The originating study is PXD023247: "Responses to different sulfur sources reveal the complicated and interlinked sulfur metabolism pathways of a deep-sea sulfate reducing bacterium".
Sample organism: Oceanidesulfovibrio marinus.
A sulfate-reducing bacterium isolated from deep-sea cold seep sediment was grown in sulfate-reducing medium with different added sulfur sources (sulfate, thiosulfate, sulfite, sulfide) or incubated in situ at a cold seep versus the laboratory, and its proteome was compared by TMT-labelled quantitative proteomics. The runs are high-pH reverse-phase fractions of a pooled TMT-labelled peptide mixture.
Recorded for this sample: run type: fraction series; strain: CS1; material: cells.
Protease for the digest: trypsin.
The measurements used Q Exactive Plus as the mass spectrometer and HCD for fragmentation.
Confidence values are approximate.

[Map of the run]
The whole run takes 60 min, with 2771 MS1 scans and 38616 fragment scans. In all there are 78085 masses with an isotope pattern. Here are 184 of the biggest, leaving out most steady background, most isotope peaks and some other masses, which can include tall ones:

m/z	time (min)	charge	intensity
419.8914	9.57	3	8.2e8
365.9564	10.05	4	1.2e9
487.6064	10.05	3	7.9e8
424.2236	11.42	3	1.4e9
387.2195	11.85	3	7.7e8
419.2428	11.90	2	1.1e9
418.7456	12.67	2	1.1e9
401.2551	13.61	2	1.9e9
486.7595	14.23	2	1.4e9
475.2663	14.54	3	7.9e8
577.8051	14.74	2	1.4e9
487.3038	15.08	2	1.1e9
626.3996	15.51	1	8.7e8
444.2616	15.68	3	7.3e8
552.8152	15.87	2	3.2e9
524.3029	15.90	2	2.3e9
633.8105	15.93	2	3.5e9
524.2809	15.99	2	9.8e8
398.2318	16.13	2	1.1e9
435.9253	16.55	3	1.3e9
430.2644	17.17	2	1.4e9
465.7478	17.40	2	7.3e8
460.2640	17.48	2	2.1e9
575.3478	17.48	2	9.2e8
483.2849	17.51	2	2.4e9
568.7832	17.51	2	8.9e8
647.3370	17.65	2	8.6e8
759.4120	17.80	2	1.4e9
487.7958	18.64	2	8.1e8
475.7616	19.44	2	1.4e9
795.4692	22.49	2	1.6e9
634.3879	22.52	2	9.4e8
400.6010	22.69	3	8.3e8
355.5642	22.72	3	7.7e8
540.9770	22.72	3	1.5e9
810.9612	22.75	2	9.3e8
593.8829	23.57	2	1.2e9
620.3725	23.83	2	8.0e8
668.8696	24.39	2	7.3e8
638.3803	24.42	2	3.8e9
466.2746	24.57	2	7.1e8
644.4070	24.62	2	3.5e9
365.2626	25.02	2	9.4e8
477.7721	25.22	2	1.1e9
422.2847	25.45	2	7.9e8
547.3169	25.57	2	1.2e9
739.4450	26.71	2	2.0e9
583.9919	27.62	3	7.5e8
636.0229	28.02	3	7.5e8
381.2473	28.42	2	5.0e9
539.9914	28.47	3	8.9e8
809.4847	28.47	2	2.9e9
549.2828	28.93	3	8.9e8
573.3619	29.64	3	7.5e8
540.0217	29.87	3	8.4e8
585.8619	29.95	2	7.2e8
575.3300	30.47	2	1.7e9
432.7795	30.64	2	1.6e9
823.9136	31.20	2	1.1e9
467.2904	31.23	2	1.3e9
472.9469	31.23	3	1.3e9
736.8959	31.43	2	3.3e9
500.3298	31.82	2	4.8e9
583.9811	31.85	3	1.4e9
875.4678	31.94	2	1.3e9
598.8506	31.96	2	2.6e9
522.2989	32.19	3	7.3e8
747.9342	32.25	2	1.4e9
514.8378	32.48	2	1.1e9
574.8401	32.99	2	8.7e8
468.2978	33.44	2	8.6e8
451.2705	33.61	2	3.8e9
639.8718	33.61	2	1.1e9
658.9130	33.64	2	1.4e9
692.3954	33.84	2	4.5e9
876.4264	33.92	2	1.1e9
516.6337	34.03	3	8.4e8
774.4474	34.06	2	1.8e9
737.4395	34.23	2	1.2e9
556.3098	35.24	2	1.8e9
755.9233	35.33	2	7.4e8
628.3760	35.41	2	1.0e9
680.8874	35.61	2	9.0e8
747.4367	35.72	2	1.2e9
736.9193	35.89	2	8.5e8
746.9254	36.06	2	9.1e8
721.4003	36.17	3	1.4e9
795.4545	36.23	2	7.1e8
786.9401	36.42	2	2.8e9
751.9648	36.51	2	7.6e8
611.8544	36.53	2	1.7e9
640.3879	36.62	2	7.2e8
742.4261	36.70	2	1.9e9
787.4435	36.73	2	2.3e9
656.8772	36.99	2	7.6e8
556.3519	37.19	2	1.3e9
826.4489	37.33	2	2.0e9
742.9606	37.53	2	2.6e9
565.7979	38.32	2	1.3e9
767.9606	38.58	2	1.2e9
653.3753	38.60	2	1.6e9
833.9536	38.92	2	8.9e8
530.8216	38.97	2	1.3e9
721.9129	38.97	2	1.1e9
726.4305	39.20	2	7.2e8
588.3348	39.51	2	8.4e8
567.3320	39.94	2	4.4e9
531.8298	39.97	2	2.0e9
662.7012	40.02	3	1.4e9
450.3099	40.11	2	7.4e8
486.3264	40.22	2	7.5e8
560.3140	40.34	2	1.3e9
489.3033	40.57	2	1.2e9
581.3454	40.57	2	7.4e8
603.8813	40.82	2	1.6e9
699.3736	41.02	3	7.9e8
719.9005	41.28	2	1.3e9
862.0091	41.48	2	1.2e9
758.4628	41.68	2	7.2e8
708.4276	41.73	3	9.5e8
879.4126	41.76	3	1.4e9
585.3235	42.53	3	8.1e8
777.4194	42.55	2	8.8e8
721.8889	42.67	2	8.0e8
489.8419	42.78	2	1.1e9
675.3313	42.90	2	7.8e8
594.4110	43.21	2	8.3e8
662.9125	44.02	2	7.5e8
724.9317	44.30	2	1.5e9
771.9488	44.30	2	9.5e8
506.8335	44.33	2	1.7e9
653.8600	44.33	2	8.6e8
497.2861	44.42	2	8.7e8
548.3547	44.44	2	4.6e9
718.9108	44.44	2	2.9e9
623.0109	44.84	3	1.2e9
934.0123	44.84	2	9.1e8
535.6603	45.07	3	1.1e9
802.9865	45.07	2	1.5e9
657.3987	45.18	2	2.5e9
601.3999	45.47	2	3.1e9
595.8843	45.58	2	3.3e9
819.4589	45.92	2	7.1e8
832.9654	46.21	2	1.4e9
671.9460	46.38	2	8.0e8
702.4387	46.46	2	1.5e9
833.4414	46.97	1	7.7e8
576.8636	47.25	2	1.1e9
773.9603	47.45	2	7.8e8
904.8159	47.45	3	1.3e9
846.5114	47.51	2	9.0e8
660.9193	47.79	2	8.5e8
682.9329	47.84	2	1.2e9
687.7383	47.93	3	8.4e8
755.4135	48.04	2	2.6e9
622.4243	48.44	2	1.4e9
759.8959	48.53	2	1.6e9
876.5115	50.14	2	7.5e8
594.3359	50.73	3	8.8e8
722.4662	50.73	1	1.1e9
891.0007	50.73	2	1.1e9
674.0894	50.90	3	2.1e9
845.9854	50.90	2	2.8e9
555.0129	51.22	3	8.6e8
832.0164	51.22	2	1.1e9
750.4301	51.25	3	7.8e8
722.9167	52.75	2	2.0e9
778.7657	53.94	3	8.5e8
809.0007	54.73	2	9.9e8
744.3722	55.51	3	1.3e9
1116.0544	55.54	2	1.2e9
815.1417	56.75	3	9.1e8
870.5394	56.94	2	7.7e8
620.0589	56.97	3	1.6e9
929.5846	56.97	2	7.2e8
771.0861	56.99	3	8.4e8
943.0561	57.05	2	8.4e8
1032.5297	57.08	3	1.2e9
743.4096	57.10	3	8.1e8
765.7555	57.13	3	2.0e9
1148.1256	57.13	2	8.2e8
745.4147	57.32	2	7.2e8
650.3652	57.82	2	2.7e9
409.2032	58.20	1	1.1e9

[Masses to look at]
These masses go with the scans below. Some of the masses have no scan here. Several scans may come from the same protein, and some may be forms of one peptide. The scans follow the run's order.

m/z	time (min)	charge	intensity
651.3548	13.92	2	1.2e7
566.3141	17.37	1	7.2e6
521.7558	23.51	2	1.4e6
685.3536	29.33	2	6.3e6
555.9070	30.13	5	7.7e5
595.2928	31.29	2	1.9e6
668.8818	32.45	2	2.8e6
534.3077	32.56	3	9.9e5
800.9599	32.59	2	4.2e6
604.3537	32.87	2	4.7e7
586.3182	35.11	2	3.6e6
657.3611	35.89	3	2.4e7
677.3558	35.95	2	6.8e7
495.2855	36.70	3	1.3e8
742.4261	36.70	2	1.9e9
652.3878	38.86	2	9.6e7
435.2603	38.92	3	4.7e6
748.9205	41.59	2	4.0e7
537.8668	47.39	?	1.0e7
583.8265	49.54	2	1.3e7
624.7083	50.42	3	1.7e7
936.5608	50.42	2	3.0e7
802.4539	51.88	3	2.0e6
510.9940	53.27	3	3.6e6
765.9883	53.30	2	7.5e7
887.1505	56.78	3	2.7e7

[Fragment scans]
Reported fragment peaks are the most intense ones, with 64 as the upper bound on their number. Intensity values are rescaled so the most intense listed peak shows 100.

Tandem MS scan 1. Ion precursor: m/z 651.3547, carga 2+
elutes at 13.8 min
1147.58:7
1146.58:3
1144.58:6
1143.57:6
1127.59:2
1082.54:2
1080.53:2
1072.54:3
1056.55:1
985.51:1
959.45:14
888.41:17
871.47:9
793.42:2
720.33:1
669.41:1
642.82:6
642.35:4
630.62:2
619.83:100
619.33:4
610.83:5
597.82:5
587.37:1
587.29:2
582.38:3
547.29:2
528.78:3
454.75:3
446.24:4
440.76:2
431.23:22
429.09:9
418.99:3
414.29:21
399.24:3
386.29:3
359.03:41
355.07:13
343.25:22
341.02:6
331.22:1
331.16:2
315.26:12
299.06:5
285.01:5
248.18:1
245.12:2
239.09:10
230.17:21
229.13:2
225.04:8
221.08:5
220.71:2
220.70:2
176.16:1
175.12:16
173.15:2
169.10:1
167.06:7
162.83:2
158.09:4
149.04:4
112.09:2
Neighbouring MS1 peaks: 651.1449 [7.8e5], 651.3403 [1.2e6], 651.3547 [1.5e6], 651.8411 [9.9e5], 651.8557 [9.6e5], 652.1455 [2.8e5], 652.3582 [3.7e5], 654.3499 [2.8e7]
Annotated peaks:
* 112.09 = imm. R-NH3
* 158.09 = y1-NH3
* 175.12 = y1
* 229.13 = y2-NH3
* 230.17 = whole tag
* 315.26 = a1
* 343.25 = b1
* 386.29 = a2
* 414.29 = b2
* 431.23 = y4
* 582.38 = b4
* 642.35 = p-H2O 2+
* 669.41 = b5
* 720.33 = y7
* 871.47 = b7
* 888.41 = y9
* 959.45 = y10
* 985.51 = b8
* 1056.55 = b9
* 1127.59 = b10
Best match: [+229.1629]-IAPASSDNAAR (0.99)
Protein: SPOR domain-containing protein (E8L03_08835, A0ABX6NEJ6)

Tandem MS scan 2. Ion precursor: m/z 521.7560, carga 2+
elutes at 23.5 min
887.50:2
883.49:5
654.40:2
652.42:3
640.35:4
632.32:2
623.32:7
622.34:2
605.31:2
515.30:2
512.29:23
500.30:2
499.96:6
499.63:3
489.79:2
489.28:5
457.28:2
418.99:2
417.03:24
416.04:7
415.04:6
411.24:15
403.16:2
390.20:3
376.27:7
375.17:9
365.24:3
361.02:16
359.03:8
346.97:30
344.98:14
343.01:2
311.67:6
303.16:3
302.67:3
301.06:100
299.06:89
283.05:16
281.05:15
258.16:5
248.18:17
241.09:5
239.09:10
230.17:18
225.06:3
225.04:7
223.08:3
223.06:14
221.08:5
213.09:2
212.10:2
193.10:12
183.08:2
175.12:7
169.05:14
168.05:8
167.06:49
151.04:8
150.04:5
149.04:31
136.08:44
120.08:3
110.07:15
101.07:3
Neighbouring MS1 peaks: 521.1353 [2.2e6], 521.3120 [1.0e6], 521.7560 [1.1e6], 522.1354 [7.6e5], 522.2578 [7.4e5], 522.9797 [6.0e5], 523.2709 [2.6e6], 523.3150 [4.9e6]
Annotated peaks: -
Best match: unknown

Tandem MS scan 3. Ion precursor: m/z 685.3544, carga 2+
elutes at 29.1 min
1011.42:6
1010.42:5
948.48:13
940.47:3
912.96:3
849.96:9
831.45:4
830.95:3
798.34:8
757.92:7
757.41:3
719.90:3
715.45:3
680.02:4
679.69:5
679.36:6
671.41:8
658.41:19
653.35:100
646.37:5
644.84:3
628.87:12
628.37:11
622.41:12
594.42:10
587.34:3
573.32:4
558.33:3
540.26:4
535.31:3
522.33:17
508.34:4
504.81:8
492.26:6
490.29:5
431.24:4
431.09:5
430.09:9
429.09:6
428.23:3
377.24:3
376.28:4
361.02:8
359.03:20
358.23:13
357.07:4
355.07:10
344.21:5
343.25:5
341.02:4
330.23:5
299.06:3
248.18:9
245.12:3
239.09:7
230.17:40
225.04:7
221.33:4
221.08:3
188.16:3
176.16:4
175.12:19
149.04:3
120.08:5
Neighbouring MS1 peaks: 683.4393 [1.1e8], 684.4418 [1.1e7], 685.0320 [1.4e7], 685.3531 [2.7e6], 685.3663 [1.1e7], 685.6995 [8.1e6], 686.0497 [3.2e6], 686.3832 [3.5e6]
Annotated peaks:
* 120.08 = imm. F
* 175.12 = y1
* 230.17 = whole tag
* 377.24 = b1
* 492.26 = b2
* 653.35 = p-CH4SO 2+
Best match: [+229.1629]-FDETM[+15.9949]LVNR (0.90)
Protein: Hydroxyacid dehydrogenase (E8L03_11145, A0ABX6NIK8)

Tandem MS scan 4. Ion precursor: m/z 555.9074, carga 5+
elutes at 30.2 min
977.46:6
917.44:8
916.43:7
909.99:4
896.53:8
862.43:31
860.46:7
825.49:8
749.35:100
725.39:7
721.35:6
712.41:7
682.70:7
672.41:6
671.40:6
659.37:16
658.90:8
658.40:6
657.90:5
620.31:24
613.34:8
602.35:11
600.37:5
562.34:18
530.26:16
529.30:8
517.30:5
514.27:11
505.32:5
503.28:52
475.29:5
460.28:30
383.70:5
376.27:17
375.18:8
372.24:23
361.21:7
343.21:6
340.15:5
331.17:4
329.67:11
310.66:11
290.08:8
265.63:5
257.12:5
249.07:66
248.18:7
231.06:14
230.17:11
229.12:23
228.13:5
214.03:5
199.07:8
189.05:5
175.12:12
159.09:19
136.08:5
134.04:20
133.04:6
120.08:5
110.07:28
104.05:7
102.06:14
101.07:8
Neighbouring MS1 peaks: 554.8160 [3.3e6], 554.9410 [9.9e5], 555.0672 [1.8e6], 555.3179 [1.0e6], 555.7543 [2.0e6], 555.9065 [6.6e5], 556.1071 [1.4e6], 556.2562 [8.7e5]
Annotated peaks:
* 104.05 = imm. M
* 110.07 = imm. H
* 175.12 = y1
* 228.13 = int(VGA)
* 230.17 = whole tag
* 257.12 = int(GAGA)
* 343.21 = y3
* 372.24 = b2
* 475.29 = a3
* 503.28 = b3
* 514.27 = y5
* 517.30 = y10 2+
* 602.35 = b4
* 613.34 = y6
* 659.37 = b5
* 682.70 = y20 3+
* 712.41 = y7
* 725.39 = y22 3+
* 825.49 = y8
* 860.46 = y16 2+
* 896.53 = y9
* 909.99 = y17 2+
Best match: [+229.1629]-AAMVGAGAVVTHDVPHHAIVVGNPAR (0.99)
Protein: Isomerase (E8L03_14880, A0ABX6NIW5)

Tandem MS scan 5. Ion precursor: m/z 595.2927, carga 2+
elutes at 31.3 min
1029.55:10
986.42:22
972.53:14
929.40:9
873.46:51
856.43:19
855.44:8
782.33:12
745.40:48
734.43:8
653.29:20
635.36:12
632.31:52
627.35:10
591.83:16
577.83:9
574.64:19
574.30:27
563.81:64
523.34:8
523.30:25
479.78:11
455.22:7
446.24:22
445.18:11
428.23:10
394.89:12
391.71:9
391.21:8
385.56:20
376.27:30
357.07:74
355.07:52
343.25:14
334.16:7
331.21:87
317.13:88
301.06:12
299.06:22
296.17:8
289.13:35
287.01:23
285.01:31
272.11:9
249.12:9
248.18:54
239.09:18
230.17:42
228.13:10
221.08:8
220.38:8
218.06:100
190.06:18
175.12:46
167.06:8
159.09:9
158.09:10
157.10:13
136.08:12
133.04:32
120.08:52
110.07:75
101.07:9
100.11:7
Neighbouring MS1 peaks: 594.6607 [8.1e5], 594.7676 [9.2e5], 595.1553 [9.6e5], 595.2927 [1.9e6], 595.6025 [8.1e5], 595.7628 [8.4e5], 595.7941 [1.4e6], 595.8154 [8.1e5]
Annotated peaks:
* 101.07 = imm. Q
* 133.04 = a1
* 157.10 = int(GV)
* 158.09 = y1-NH3
* 159.09 = imm. W
* 175.12 = y1
* 190.06 = a2
* 218.06 = b2
* 228.13 = int(VQ)
* 289.13 = a3
* 317.13 = b3
* 331.21 = y3
* 428.23 = y4-H2O
* 445.18 = b4
* 446.24 = y4
* 632.31 = y5
* 745.40 = y6
* 855.44 = y7-H2O
* 856.43 = y7-NH3
* 873.46 = y7
* 972.53 = y8
* 1029.55 = y9
Best match: C[+57.0215]GVQLWDGVR (0.99)
Protein: Isomerase (E8L03_14880, A0ABX6NIW5)

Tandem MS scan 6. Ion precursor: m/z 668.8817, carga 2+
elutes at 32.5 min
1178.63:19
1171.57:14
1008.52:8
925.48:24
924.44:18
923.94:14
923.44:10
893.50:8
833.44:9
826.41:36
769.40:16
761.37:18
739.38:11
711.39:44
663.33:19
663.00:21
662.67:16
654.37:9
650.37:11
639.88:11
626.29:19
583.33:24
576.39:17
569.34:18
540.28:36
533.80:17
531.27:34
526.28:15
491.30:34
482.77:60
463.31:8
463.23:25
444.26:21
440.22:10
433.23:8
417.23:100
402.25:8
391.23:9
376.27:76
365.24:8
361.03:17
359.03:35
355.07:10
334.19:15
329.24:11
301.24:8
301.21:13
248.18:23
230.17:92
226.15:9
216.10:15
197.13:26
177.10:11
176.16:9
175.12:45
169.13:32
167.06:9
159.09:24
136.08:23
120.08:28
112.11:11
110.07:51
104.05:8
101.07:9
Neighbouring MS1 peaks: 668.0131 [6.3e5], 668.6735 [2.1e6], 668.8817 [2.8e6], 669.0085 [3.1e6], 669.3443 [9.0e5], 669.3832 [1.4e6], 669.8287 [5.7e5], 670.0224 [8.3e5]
Annotated peaks:
* 104.05 = imm. M
* 230.17 = whole tag
* 301.24 = a1
* 329.24 = b1
* 376.27 = y1
* 444.26 = b2
* 463.31 = y2
* 576.39 = y3
* 761.37 = b5
* 893.50 = y6
* 1008.52 = y7
Best match: [+229.1629]-VDAMDISK[+229.1629] (0.90)
Protein: Class I SAM-dependent methyltransferase (E8L03_07765, A0ABX6NFA6)

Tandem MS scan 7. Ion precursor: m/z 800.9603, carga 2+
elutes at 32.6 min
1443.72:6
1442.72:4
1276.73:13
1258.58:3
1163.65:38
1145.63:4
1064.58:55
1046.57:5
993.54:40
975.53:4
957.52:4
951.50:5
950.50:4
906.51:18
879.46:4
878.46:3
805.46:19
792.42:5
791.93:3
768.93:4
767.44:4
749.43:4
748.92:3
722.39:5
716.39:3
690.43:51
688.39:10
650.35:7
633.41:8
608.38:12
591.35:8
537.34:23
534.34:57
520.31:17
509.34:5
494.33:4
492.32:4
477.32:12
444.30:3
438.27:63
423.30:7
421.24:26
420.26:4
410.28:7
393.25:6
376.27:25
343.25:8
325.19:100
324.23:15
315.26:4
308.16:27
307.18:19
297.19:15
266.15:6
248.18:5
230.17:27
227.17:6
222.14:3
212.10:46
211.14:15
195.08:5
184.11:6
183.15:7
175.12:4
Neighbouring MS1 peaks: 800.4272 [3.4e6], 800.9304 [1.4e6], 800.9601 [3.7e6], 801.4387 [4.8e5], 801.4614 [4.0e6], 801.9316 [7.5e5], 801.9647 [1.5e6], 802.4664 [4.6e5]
Annotated peaks:
* 183.15 = int(PL-CO)
* 184.11 = a2
* 195.08 = b2-NH3
* 211.14 = int(PL)
* 212.10 = b2
* 227.17 = int(LL)
* 230.17 = whole tag
* 297.19 = a3
* 307.18 = b3-H2O
* 308.16 = b3-NH3
* 324.23 = int(PLL)
* 325.19 = b3
* 376.27 = y1
* 410.28 = a4
* 420.26 = b4-H2O
* 421.24 = b4-NH3
* 423.30 = int(PLLV)
* 438.27 = b4
* 477.32 = y2
* 494.33 = int(PLLVA)
* 509.34 = a5
* 520.31 = b5-NH3
* 534.34 = y3
* 537.34 = b5
* 591.35 = b6-NH3
* 608.38 = b6
* 633.41 = y4
* 690.43 = y5
* 805.46 = y6
* 906.51 = y7
* 975.53 = y8-H2O
* 993.54 = y8
* 1046.57 = y9-H2O
* 1064.58 = y9
* 1145.63 = y10-H2O
* 1163.65 = y10
* 1276.73 = y11
Best match: NPLLVASTDGVGTK[+229.1629] (0.99)
Protein: Phosphoribosylformylglycinamidine cyclo-ligase (purM, A0A6P1ZDC3)

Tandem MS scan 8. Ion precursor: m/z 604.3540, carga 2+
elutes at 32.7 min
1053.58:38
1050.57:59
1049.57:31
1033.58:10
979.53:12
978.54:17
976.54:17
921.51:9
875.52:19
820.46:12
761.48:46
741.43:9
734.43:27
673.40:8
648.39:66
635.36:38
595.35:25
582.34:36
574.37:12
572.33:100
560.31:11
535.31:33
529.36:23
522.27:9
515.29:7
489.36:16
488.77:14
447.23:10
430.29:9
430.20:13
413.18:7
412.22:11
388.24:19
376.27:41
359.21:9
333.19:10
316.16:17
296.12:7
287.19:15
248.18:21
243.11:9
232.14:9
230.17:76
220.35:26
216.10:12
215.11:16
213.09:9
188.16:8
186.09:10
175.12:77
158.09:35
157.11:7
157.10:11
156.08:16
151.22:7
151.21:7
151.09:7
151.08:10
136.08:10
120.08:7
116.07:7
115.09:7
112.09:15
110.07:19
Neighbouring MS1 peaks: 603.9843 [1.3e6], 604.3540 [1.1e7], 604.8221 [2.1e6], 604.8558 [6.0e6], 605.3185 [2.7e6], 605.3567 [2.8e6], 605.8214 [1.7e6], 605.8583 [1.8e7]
Annotated peaks:
* 112.09 = imm. R-NH3
* 120.08 = imm. F
* 157.11 = y1-H2O
* 158.09 = y1-NH3
* 175.12 = y1
* 215.11 = y2-NH3
* 230.17 = whole tag
* 232.14 = y2
* 287.19 = b1
* 316.16 = y3-NH3
* 333.19 = y3
* 388.24 = b2
* 430.20 = y4-NH3
* 447.23 = y4
* 535.31 = b3
* 560.31 = y5
* 595.35 = p-H2O 2+
* 648.39 = b4
* 673.40 = y6
* 761.48 = b5
* 820.46 = y7
* 875.52 = b6
* 921.51 = y8
* 1033.58 = b8
Best match: [+229.1629]-GTFLINTGR (0.99)
Protein: Hydroxyacid dehydrogenase (E8L03_11145, A0ABX6NIK8)

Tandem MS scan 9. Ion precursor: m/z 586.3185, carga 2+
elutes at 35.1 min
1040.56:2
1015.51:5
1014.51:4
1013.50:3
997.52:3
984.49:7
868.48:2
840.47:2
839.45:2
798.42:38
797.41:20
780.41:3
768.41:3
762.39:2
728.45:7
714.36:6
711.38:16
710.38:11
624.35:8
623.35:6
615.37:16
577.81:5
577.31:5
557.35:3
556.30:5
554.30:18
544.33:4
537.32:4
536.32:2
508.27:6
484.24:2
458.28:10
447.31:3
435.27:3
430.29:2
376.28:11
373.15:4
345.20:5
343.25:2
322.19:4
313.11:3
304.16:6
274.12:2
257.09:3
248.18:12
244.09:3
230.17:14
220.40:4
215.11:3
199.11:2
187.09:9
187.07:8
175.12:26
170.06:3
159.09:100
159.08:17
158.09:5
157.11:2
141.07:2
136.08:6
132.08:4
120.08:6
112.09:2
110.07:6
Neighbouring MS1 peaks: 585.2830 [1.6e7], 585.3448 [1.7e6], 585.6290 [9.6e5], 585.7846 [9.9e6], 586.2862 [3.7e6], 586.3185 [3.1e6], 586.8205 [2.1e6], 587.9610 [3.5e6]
Annotated peaks:
* 112.09 = imm. R-NH3
* 120.08 = imm. F
* 136.08 = imm. Y
* 157.11 = y1-H2O
* 158.09 = y1-NH3
* 175.12 = y1
* 215.11 = y2-NH3
* 230.17 = whole tag
* 343.25 = b1
* 430.29 = a2
* 458.28 = b2
* 577.31 = p-H2O 2+
* 577.81 = p-NH3 2+
* 714.36 = y6
* 768.41 = b4
* 839.45 = b5
* 997.52 = b7
Best match: [+229.1629]-LDYFATGR (0.70) / something else (0.30)
Protein: Phosphoribosylformylglycinamidine cyclo-ligase (purM, A0A6P1ZDC3), if the peptide is right

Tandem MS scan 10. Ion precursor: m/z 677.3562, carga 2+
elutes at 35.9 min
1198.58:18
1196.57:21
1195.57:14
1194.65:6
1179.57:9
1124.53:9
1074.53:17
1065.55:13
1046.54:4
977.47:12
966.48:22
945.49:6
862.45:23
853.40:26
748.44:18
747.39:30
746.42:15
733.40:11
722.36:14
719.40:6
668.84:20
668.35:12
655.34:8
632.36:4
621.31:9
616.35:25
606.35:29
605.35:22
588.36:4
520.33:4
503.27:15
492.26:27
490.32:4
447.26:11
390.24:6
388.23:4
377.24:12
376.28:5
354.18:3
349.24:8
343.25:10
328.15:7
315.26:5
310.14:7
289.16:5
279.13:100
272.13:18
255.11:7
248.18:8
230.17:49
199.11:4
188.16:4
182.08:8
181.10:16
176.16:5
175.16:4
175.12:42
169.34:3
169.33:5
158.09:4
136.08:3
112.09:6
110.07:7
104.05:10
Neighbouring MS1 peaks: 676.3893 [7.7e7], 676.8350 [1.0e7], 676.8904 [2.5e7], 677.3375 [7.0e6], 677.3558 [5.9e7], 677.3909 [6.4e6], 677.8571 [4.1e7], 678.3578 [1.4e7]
Relative to scan 3, the neutral mass is about 16.00 Da lighter. The peaks in common include scan 3's b1, b2 and y1.
Annotated peaks:
* 104.05 = imm. M
* 112.09 = imm. R-NH3
* 158.09 = y1-NH3
* 175.12 = y1
* 230.17 = whole tag
* 272.13 = y2-NH3
* 289.16 = y2
* 349.24 = a1
* 377.24 = b1
* 388.23 = y3
* 492.26 = b2
* 621.31 = b3
* 632.36 = y5
* 668.35 = p-H2O 2+
* 668.84 = p-NH3 2+
* 722.36 = b4
* 733.40 = y6
* 853.40 = b5
* 862.45 = y7
* 966.48 = b6
* 977.47 = y8
* 1065.55 = b7
Best match: [+229.1629]-FDETMLVNR (0.99)
Protein: Hydroxyacid dehydrogenase (E8L03_11145, A0ABX6NIK8)

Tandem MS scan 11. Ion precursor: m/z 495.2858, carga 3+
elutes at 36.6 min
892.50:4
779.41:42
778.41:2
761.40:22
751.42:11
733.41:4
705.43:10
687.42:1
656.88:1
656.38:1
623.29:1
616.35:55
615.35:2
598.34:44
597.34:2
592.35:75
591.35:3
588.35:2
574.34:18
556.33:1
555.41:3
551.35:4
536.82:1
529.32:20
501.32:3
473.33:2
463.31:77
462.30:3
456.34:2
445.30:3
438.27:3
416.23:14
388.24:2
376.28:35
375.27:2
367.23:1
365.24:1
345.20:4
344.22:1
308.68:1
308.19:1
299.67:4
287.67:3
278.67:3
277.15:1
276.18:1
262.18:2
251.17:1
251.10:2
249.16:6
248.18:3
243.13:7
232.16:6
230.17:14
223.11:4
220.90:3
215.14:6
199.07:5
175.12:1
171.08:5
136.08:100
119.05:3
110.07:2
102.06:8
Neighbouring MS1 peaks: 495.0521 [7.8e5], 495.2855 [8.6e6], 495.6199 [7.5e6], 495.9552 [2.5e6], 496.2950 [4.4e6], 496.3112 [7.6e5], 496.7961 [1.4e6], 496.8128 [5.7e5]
Annotated peaks:
* 102.06 = imm. E
* 136.08 = imm. Y
* 215.14 = int(IE-CO)
* 223.11 = int(SY-CO)
* 230.17 = whole tag
* 232.16 = y2 2+
* 243.13 = int(IE)
* 249.16 = int(YI-CO)
* 251.10 = int(SY)
* 277.15 = int(YI)
* 287.67 = y3-H2O 2+
* 344.22 = y4-H2O 2+
* 345.20 = b1
* 376.28 = y1
* 388.24 = a2
* 416.23 = b2
* 445.30 = y2-H2O
* 463.31 = y2
* 501.32 = a3
* 529.32 = b3
* 574.34 = y3-H2O
* 588.35 = a4
* 592.35 = y3
* 598.34 = b4-H2O
* 616.35 = b4
* 687.42 = y4-H2O
* 705.43 = y4
* 751.42 = a5
* 761.40 = b5-H2O
* 779.41 = b5
* 892.50 = b6
Best match: [+229.1629]-DAISYIESK[+229.1629] (0.99)
Protein: Acyl carrier protein (acpP, A0A6P1ZI38)

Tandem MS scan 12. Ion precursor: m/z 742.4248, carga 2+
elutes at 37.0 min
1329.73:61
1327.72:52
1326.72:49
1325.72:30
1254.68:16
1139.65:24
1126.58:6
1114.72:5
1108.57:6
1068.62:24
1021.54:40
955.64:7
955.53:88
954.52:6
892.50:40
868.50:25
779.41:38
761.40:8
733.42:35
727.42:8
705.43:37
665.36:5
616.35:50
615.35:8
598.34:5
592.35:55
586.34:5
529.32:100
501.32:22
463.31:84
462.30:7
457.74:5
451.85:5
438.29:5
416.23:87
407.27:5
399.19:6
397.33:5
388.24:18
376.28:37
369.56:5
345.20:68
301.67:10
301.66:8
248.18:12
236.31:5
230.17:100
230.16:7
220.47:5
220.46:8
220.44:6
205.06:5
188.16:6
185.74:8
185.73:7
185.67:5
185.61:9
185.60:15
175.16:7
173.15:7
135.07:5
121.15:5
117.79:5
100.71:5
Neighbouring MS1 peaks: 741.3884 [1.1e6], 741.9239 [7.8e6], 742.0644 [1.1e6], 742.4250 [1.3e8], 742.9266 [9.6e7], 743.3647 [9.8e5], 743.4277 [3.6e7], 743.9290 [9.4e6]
The same neutral mass as scan 11, at another charge and at about the same time. Recurring here: scan 11's b3, b4, b5, b6, y1, y2, y3 and y4.
Annotated peaks:
* 230.17 = whole tag
* 345.20 = b1
* 376.28 = y1
* 388.24 = a2
* 416.23 = b2
* 463.31 = y2
* 501.32 = a3
* 529.32 = b3
* 592.35 = y3
* 598.34 = b4-H2O
* 616.35 = b4
* 705.43 = y4
* 733.42 = p-H2O 2+
* 761.40 = b5-H2O
* 779.41 = b5
* 868.50 = y5
* 892.50 = b6
* 955.53 = y6
* 1021.54 = b7
* 1068.62 = y7
* 1108.57 = b8
* 1139.65 = y8
Best match: [+229.1629]-DAISYIESK[+229.1629] (0.99)
Protein: Acyl carrier protein (acpP, A0A6P1ZI38)

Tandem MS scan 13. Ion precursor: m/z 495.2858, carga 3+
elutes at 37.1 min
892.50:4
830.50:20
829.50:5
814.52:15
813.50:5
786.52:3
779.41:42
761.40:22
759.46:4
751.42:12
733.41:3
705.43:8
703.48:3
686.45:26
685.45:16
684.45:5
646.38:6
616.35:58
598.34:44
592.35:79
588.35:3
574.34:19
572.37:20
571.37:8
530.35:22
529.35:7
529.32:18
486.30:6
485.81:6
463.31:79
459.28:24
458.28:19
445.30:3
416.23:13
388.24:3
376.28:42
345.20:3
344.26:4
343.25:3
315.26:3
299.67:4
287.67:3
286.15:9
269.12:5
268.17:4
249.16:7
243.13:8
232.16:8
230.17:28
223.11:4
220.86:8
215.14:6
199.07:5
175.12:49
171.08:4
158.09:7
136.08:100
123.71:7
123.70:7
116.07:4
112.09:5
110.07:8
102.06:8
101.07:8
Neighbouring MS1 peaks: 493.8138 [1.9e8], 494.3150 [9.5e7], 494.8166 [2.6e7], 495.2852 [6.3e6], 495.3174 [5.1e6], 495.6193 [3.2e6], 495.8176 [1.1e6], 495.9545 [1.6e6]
The same precursor as scan 11. Shared peaks include scan 11's b4, b5, b6, y1, y2, y2 2+, y3 and y4.
Annotated peaks:
* 102.06 = imm. E
* 136.08 = imm. Y
* 215.14 = int(IE-CO)
* 230.17 = whole tag
* 232.16 = y2 2+
* 243.13 = int(IE)
* 287.67 = y3-H2O 2+
* 345.20 = b1
* 376.28 = y1
* 388.24 = a2
* 416.23 = b2
* 445.30 = y2-H2O
* 463.31 = y2
* 529.32 = b3
* 574.34 = y3-H2O
* 588.35 = a4
* 592.35 = y3
* 598.34 = b4-H2O
* 616.35 = b4
* 705.43 = y4
* 751.42 = a5
* 761.40 = b5-H2O
* 779.41 = b5
* 892.50 = b6
Best match: [+229.1629]-DAISYIESK[+229.1629] (0.99)
Protein: Acyl carrier protein (acpP, A0A6P1ZI38)

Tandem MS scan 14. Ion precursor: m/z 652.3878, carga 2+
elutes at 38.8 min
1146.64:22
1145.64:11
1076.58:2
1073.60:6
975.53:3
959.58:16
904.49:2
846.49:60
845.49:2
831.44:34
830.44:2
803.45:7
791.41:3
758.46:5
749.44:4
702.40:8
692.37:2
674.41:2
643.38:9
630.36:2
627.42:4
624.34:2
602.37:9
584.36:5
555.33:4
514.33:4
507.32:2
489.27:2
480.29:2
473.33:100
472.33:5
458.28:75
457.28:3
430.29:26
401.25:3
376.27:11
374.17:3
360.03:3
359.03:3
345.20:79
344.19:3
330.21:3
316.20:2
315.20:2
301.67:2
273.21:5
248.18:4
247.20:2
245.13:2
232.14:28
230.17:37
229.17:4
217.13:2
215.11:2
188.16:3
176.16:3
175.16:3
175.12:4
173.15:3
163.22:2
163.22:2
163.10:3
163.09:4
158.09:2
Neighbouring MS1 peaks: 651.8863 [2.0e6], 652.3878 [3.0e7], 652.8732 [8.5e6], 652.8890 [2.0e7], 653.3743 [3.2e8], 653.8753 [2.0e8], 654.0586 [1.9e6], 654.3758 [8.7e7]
Annotated peaks:
* 217.13 = int(PF-CO)
* 230.17 = whole tag
* 245.13 = int(PF)
* 345.20 = b1
* 374.17 = int(PFE)
* 376.27 = y1
* 430.29 = a2
* 458.28 = b2
* 473.33 = y2
* 480.29 = y6 2+
* 555.33 = b3
* 584.36 = y3-H2O
* 602.37 = y3
* 643.38 = p-H2O 2+
* 674.41 = a4
* 702.40 = b4
* 749.44 = y4
* 803.45 = a5
* 831.44 = b5
* 846.49 = y5
* 959.58 = y6
Best match: [+229.1629]-DLPFEPK[+229.1629] (0.99)
Protein: Isomerase (E8L03_14880, A0ABX6NIW5)

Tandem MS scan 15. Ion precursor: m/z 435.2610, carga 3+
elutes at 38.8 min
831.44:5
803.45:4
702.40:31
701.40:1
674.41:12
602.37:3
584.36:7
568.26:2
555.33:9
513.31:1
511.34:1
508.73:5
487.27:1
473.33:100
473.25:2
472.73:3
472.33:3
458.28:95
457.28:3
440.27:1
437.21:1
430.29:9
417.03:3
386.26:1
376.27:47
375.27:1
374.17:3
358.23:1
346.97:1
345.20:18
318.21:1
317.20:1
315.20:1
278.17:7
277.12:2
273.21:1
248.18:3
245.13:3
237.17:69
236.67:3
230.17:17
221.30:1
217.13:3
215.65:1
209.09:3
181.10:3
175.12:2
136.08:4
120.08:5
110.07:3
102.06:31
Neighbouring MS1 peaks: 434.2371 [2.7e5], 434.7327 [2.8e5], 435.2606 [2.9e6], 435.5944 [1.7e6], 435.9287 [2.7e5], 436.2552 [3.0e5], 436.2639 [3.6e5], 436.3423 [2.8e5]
Same neutral mass as scan 14, at another charge and at about the same time. Recurring here: scan 14's b1, b2, b3, b4, b5, y1, y2 and y3.
Annotated peaks:
* 102.06 = imm. E
* 120.08 = imm. F
* 217.13 = int(PF-CO)
* 230.17 = whole tag
* 237.17 = y2 2+
* 245.13 = int(PF)
* 277.12 = int(FE)
* 317.20 = a1
* 345.20 = b1
* 374.17 = int(PFE)
* 376.27 = y1
* 430.29 = a2
* 440.27 = b2-H2O
* 458.28 = b2
* 473.33 = y2
* 555.33 = b3
* 584.36 = y3-H2O
* 602.37 = y3
* 674.41 = a4
* 702.40 = b4
* 803.45 = a5
* 831.44 = b5
Best match: [+229.1629]-DLPFEPK[+229.1629] (0.99)
Protein: Isomerase (E8L03_14880, A0ABX6NIW5)

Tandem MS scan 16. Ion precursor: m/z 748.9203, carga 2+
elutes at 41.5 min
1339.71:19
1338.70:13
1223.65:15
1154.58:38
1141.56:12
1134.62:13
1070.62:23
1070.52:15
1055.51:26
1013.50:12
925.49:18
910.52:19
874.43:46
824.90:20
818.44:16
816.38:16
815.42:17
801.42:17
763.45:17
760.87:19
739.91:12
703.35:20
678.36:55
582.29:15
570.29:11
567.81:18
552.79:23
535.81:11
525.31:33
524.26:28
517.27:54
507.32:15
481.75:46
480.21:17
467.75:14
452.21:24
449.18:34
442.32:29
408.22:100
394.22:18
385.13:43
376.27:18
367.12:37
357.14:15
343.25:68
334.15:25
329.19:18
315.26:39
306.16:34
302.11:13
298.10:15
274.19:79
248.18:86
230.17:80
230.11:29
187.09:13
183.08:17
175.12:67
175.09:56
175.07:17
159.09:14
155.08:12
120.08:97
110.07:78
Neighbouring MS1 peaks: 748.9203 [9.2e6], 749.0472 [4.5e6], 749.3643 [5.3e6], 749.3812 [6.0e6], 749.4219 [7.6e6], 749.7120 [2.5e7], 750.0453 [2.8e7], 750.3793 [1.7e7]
Annotated peaks:
* 120.08 = imm. F
* 175.12 = y1
* 230.17 = whole tag
* 274.19 = y2
* 315.26 = a1
* 343.25 = b1
* 442.32 = b2
* 570.29 = y5-NH3
* 739.91 = p-H2O 2+
* 763.45 = b5
* 910.52 = b6
* 1055.51 = y9
* 1154.58 = y10
* 1223.65 = b9
Best match: [+229.1629]-IVGYTFPSEVR (0.99)
Protein: Isomerase (E8L03_14880, A0ABX6NIW5)
Probably mixed in: [+229.1629]-GYLDHFAAAGPDFEPVPGR (3+, m/z 749.05): y3 329.19, y5 525.31, b4 678.36, y7 801.42, b5 815.42, y9 1013.50, y10 1070.52, y11 1141.56

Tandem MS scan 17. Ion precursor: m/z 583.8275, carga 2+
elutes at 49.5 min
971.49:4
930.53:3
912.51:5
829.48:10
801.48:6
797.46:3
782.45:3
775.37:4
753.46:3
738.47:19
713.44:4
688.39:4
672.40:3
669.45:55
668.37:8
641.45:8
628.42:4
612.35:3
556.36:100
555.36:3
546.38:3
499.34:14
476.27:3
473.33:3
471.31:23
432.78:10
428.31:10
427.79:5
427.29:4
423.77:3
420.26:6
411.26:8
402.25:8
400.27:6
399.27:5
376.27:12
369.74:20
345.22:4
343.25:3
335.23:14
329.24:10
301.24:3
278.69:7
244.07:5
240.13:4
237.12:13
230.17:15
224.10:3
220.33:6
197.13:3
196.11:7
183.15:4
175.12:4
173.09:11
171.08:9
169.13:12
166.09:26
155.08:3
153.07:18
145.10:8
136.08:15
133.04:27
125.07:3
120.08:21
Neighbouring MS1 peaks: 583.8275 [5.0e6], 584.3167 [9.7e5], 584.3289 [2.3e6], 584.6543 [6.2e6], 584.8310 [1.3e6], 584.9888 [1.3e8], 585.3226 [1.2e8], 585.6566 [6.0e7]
Annotated peaks:
* 120.08 = imm. F
* 133.04 = imm. C(cam)
* 145.10 = int(TA-CO)
* 155.08 = int(TA-H2O)
* 166.09 = y1
* 173.09 = int(TA)
* 230.17 = whole tag
* 237.12 = y2
* 301.24 = a1
* 329.24 = b1
* 428.31 = b2
* 499.34 = b3
* 556.36 = b4
* 641.45 = a5
* 669.45 = b5
* 801.48 = a6
* 829.48 = b6
* 912.51 = b7-H2O
* 930.53 = b7
Best match: [+229.1629]-VVAGLC[+57.0215]TAF (0.99)
Protein: Hydroxyacid dehydrogenase (E8L03_11145, A0ABX6NIK8)

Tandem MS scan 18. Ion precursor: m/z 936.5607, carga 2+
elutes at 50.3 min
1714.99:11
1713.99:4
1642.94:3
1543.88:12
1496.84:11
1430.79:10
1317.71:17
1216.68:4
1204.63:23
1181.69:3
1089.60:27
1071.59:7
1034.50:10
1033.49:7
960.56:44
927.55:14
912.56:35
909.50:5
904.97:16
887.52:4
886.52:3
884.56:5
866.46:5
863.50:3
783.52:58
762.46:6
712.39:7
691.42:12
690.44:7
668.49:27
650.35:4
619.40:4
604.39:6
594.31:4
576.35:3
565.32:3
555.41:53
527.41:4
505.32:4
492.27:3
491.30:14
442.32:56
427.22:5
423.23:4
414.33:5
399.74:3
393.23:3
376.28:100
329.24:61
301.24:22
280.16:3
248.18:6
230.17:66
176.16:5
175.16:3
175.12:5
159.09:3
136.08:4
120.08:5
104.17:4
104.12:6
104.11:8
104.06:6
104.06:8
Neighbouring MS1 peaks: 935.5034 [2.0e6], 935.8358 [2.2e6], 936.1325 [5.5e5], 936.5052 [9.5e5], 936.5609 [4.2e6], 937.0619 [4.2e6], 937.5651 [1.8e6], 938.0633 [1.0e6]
Annotated peaks:
* 230.17 = whole tag
* 301.24 = a1
* 329.24 = b1
* 376.28 = y1
* 414.33 = a2
* 442.32 = b2
* 491.30 = y2
* 527.41 = a3
* 555.41 = b3
* 594.31 = y9-NH3 2+
* 604.39 = y3
* 650.35 = y10-H2O 2+
* 668.49 = b4
* 691.42 = y4
* 762.46 = y5
* 783.52 = b5
* 863.50 = y6
* 884.56 = a6
* 912.56 = b6
* 927.55 = p-H2O 2+
* 960.56 = y7
* 1071.59 = y8-H2O
* 1089.60 = y8
* 1181.69 = b9
* 1204.63 = y9
* 1317.71 = y10
* 1430.79 = y11
* 1496.84 = b12
* 1543.88 = y12
Best match: [+229.1629]-VLLLDEPTASLDK[+229.1629] (0.99)
Protein: ABC transporter ATP-binding protein (E8L03_13535, A0ABX6NI43)

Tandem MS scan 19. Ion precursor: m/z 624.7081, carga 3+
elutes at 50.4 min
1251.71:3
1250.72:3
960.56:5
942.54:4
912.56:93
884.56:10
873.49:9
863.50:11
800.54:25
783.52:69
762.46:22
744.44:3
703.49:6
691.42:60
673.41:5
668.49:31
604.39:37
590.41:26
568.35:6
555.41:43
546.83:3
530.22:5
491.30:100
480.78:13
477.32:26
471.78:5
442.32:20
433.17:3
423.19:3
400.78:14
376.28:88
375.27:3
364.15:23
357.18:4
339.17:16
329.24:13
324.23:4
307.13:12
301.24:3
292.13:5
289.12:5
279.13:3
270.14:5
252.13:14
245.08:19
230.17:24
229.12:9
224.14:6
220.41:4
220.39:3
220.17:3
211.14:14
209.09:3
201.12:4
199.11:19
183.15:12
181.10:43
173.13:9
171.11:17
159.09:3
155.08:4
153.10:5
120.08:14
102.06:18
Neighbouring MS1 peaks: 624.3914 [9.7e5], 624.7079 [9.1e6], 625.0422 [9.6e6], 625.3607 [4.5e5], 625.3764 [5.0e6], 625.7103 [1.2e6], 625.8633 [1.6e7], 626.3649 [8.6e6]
Same neutral mass as scan 18, at another charge and at about the same time. The peaks in common include scan 18's b6, y1, y2, y3, y4, y5, y6 and y7.
Annotated peaks:
* 102.06 = imm. E
* 171.11 = int(PT-CO)
* 173.13 = int(SL-CO)
* 181.10 = int(PT-H2O)
* 199.11 = int(PT)
* 201.12 = int(SL)
* 229.12 = int(LD)
* 230.17 = whole tag
* 245.08 = int(DE)
* 252.13 = int(PTA-H2O)
* 270.14 = int(PTA)
* 301.24 = a1
* 329.24 = b1
* 357.18 = int(PTAS)
* 376.28 = y1
* 442.32 = b2
* 471.78 = y7-H2O 2+
* 480.78 = y7 2+
* 491.30 = y2
* 555.41 = b3
* 604.39 = y3
* 668.49 = b4
* 673.41 = y4-H2O
* 691.42 = y4
* 744.44 = y5-H2O
* 762.46 = y5
* 783.52 = b5
* 863.50 = y6
* 884.56 = a6
* 912.56 = b6
* 942.54 = y7-H2O
* 960.56 = y7
* 1250.72 = b10-H2O
Best match: [+229.1629]-VLLLDEPTASLDK[+229.1629] (0.99)
Protein: ABC transporter ATP-binding protein (E8L03_13535, A0ABX6NI43)

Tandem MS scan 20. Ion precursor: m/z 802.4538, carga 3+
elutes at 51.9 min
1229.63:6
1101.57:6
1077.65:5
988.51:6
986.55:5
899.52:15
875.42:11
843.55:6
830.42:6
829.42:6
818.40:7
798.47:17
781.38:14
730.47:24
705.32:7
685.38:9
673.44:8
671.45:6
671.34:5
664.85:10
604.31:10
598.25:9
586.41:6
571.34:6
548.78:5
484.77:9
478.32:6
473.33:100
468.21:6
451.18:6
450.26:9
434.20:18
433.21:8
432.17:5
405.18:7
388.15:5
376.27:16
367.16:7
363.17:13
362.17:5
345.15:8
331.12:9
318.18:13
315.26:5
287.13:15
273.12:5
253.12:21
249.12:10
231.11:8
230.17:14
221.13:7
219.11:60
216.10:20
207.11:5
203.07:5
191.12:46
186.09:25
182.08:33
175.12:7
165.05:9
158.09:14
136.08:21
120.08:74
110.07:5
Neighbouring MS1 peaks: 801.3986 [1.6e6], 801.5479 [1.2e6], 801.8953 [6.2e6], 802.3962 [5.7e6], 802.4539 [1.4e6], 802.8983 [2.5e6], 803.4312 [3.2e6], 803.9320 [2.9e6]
Annotated peaks:
* 120.08 = imm. F
* 230.17 = whole tag
* 318.18 = int(FLG)
* 331.12 = int(SDQ)
* 376.27 = y1
* 432.17 = int(TSDQ)
* 473.33 = y2
* 571.34 = b3
* 586.41 = y3
* 673.44 = y4
* 685.38 = b4
* 730.47 = y5
* 798.47 = b5
* 843.55 = y6
* 899.52 = b6
* 986.55 = b7
* 1077.65 = y8
* 1101.57 = b8
* 1229.63 = b9
Best match: [+229.1629]-NNLNLTSDQVSFLGSLPK[+229.1629] (0.99)
Protein: Glycosyltransferase family 4 protein (DQK91_07630, A0A6P1ZJ10)

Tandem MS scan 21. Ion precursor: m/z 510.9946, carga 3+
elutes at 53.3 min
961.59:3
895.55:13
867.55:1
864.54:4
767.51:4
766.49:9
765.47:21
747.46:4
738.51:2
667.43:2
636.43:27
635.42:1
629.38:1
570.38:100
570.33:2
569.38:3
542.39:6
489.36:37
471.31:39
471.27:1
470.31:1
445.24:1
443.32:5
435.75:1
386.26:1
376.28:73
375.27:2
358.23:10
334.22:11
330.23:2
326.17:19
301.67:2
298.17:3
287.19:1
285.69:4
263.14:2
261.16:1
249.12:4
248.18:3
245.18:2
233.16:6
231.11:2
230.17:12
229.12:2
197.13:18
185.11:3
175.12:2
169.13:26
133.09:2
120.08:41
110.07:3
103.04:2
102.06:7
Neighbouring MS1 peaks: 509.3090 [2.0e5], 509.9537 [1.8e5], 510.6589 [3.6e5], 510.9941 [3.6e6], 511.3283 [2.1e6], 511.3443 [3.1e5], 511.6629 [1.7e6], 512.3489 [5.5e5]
Annotated peaks:
* 102.06 = imm. E
* 120.08 = imm. F
* 169.13 = int(VP-CO)
* 197.13 = int(VP)
* 229.12 = int(VE)
* 230.17 = whole tag
* 233.16 = int(FL-CO)
* 245.18 = y2 2+
* 261.16 = int(FL)
* 287.19 = b1
* 326.17 = int(PVE)
* 330.23 = a2
* 358.23 = b2
* 376.28 = y1
* 443.32 = a3
* 471.31 = b3
* 489.36 = y2
* 542.39 = a4
* 570.38 = b4
* 636.43 = y3
* 667.43 = b5
* 747.46 = y4-H2O
* 765.47 = y4
* 864.54 = y5
* 867.55 = a7
* 895.55 = b7
* 961.59 = y6
Best match: [+229.1629]-GAIVPVEFLK[+229.1629] (0.99)
Protein: Isomerase (E8L03_14880, A0ABX6NIW5)

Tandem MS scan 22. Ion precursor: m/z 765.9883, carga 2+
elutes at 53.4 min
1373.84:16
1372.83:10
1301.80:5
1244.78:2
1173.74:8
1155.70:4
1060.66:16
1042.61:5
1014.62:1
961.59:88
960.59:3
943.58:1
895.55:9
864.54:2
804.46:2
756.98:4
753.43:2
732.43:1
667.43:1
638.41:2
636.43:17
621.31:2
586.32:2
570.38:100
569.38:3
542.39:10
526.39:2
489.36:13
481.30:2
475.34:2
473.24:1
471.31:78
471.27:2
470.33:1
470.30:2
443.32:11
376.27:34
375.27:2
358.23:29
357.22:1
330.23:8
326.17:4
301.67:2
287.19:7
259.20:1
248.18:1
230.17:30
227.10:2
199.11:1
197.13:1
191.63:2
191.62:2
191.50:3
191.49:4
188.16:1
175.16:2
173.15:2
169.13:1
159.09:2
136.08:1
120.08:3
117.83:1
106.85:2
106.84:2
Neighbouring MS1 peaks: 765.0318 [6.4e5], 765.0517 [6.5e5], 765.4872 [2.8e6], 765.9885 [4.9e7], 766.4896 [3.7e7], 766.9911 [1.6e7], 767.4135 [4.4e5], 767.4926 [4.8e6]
Same neutral mass as scan 21, in a different charge state and at about the same time. Shared peaks include that scan's b4, b5, b7, y1, y2, y3, y5 and y6.
Annotated peaks:
* 120.08 = imm. F
* 169.13 = int(VP-CO)
* 197.13 = int(VP)
* 230.17 = whole tag
* 259.20 = a1
* 287.19 = b1
* 326.17 = int(PVE)
* 330.23 = a2
* 358.23 = b2
* 376.27 = y1
* 443.32 = a3
* 471.31 = b3
* 473.24 = int(PVEF)
* 481.30 = y6 2+
* 489.36 = y2
* 542.39 = a4
* 570.38 = b4
* 586.32 = int(PVEFL)
* 636.43 = y3
* 667.43 = b5
* 756.98 = p-H2O 2+
* 864.54 = y5
* 895.55 = b7
* 943.58 = y6-H2O
* 961.59 = y6
* 1014.62 = a8
* 1042.61 = b8
* 1060.66 = y7
* 1155.70 = b9
* 1173.74 = y8
* 1244.78 = y9
Best match: [+229.1629]-GAIVPVEFLK[+229.1629] (0.99)
Protein: Isomerase (E8L03_14880, A0ABX6NIW5)

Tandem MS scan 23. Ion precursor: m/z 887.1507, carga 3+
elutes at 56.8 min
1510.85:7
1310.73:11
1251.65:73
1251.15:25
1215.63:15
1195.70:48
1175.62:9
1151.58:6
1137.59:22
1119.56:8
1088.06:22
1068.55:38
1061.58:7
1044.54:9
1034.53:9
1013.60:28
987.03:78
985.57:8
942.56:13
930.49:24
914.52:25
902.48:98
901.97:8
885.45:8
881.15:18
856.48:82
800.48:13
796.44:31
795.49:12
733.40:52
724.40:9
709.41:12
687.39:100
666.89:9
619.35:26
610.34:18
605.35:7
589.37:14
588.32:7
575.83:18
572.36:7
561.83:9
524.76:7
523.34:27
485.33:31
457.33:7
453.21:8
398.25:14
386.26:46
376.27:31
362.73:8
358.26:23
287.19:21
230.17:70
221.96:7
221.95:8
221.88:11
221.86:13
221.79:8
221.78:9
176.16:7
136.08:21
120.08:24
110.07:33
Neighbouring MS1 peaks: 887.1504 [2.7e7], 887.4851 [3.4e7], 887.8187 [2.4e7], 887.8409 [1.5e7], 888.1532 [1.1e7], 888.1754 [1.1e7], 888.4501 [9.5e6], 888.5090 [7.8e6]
Annotated peaks:
* 120.08 = imm. F
* 230.17 = whole tag
* 287.19 = b1
* 358.26 = a2
* 376.27 = y1
* 386.26 = b2
* 457.33 = a3
* 485.33 = b3
* 523.34 = y2
* 572.36 = b4
* 687.39 = b5
* 709.41 = y4
* 796.44 = b14 2+
* 800.48 = b6
* 856.48 = y5
* 881.15 = p-H2O 3+
* 901.97 = y14 2+
* 902.48 = b16 2+
* 930.49 = y15 2+
* 987.03 = y16 2+
* 1044.54 = y17 2+
* 1061.58 = b9
* 1068.55 = y7
* 1088.06 = y18 2+
* 1137.59 = y19 2+
* 1175.62 = b11
Best match: [+229.1629]-GVVSDIGGFGGLFRPDFGEFK[+229.1629] (0.99)
Protein: Phosphoribosylformylglycinamidine cyclo-ligase (purM, A0A6P1ZDC3)
Probably mixed in: [+229.1629]-GPVQLAFAHSIDPIAPLDISITR (3+, m/z 887.51): y5 589.37, b6 795.49, y8 914.52, b7 942.56, y9 985.57, b8 1013.60, y11 1195.70, y12 1310.73, y14 1510.85

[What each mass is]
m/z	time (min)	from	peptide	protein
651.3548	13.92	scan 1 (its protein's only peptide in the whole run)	[+229.1629]-IAPASSDNAAR	SPOR domain-containing protein (A0ABX6NEJ6) (rests on one peptide)
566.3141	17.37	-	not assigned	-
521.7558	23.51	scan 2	not assigned	-
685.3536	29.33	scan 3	[+229.1629]-FDETM[+15.9949]LVNR	Hydroxyacid dehydrogenase (A0ABX6NIK8)
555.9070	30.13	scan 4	[+229.1629]-AAMVGAGAVVTHDVPHHAIVVGNPAR	Isomerase (A0ABX6NIW5)
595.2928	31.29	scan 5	C[+57.0215]GVQLWDGVR	Isomerase (A0ABX6NIW5)
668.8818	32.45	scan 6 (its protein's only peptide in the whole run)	[+229.1629]-VDAMDISK[+229.1629]	Class I SAM-dependent methyltransferase (A0ABX6NFA6) (rests on one peptide)
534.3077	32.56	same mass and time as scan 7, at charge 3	NPLLVASTDGVGTK[+229.1629]	purM
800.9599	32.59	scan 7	NPLLVASTDGVGTK[+229.1629]	purM
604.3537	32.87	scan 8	[+229.1629]-GTFLINTGR	Hydroxyacid dehydrogenase (A0ABX6NIK8)
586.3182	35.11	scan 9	[+229.1629]-LDYFATGR (uncertain)	purM, if the peptide is right
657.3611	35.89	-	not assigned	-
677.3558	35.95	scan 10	[+229.1629]-FDETMLVNR	Hydroxyacid dehydrogenase (A0ABX6NIK8)
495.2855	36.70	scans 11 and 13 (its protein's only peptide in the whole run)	[+229.1629]-DAISYIESK[+229.1629]	acpP (rests on one peptide)
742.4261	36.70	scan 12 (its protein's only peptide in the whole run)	[+229.1629]-DAISYIESK[+229.1629]	acpP (rests on one peptide)
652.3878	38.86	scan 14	[+229.1629]-DLPFEPK[+229.1629]	Isomerase (A0ABX6NIW5)
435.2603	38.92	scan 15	[+229.1629]-DLPFEPK[+229.1629]	Isomerase (A0ABX6NIW5)
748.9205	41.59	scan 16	[+229.1629]-IVGYTFPSEVR	Isomerase (A0ABX6NIW5)
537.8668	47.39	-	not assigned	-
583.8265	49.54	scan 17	[+229.1629]-VVAGLC[+57.0215]TAF	Hydroxyacid dehydrogenase (A0ABX6NIK8)
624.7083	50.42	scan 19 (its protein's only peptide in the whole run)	[+229.1629]-VLLLDEPTASLDK[+229.1629]	ABC transporter ATP-binding protein (A0ABX6NI43) (rests on one peptide)
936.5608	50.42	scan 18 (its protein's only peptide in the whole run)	[+229.1629]-VLLLDEPTASLDK[+229.1629]	ABC transporter ATP-binding protein (A0ABX6NI43) (rests on one peptide)
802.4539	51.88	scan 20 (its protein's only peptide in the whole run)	[+229.1629]-NNLNLTSDQVSFLGSLPK[+229.1629]	Glycosyltransferase family 4 protein (A0A6P1ZJ10) (rests on one peptide)
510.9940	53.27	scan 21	[+229.1629]-GAIVPVEFLK[+229.1629]	Isomerase (A0ABX6NIW5)
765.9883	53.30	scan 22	[+229.1629]-GAIVPVEFLK[+229.1629]	Isomerase (A0ABX6NIW5)
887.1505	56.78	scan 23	[+229.1629]-GVVSDIGGFGGLFRPDFGEFK[+229.1629]	purM

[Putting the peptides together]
- Scans 3, 8, 10 and 17: 3 peptides of Hydroxyacid dehydrogenase (E8L03_11145, A0ABX6NIK8). These scans cover residues 271-279, 339-347 and 423-431 of its 436 residues.
- Scans 4, 5, 14, 15, 16, 21 and 22: 5 peptides of Isomerase (E8L03_14880, A0ABX6NIW5). These scans cover residues 62-71, 125-161 and 200-216 of its 318 residues.
- Scans 7 and 23: 2 peptides of Phosphoribosylformylglycinamidine cyclo-ligase (purM, A0A6P1ZDC3). These scans cover residues 36-70 of its 352 residues. Scan 9 may belong here too.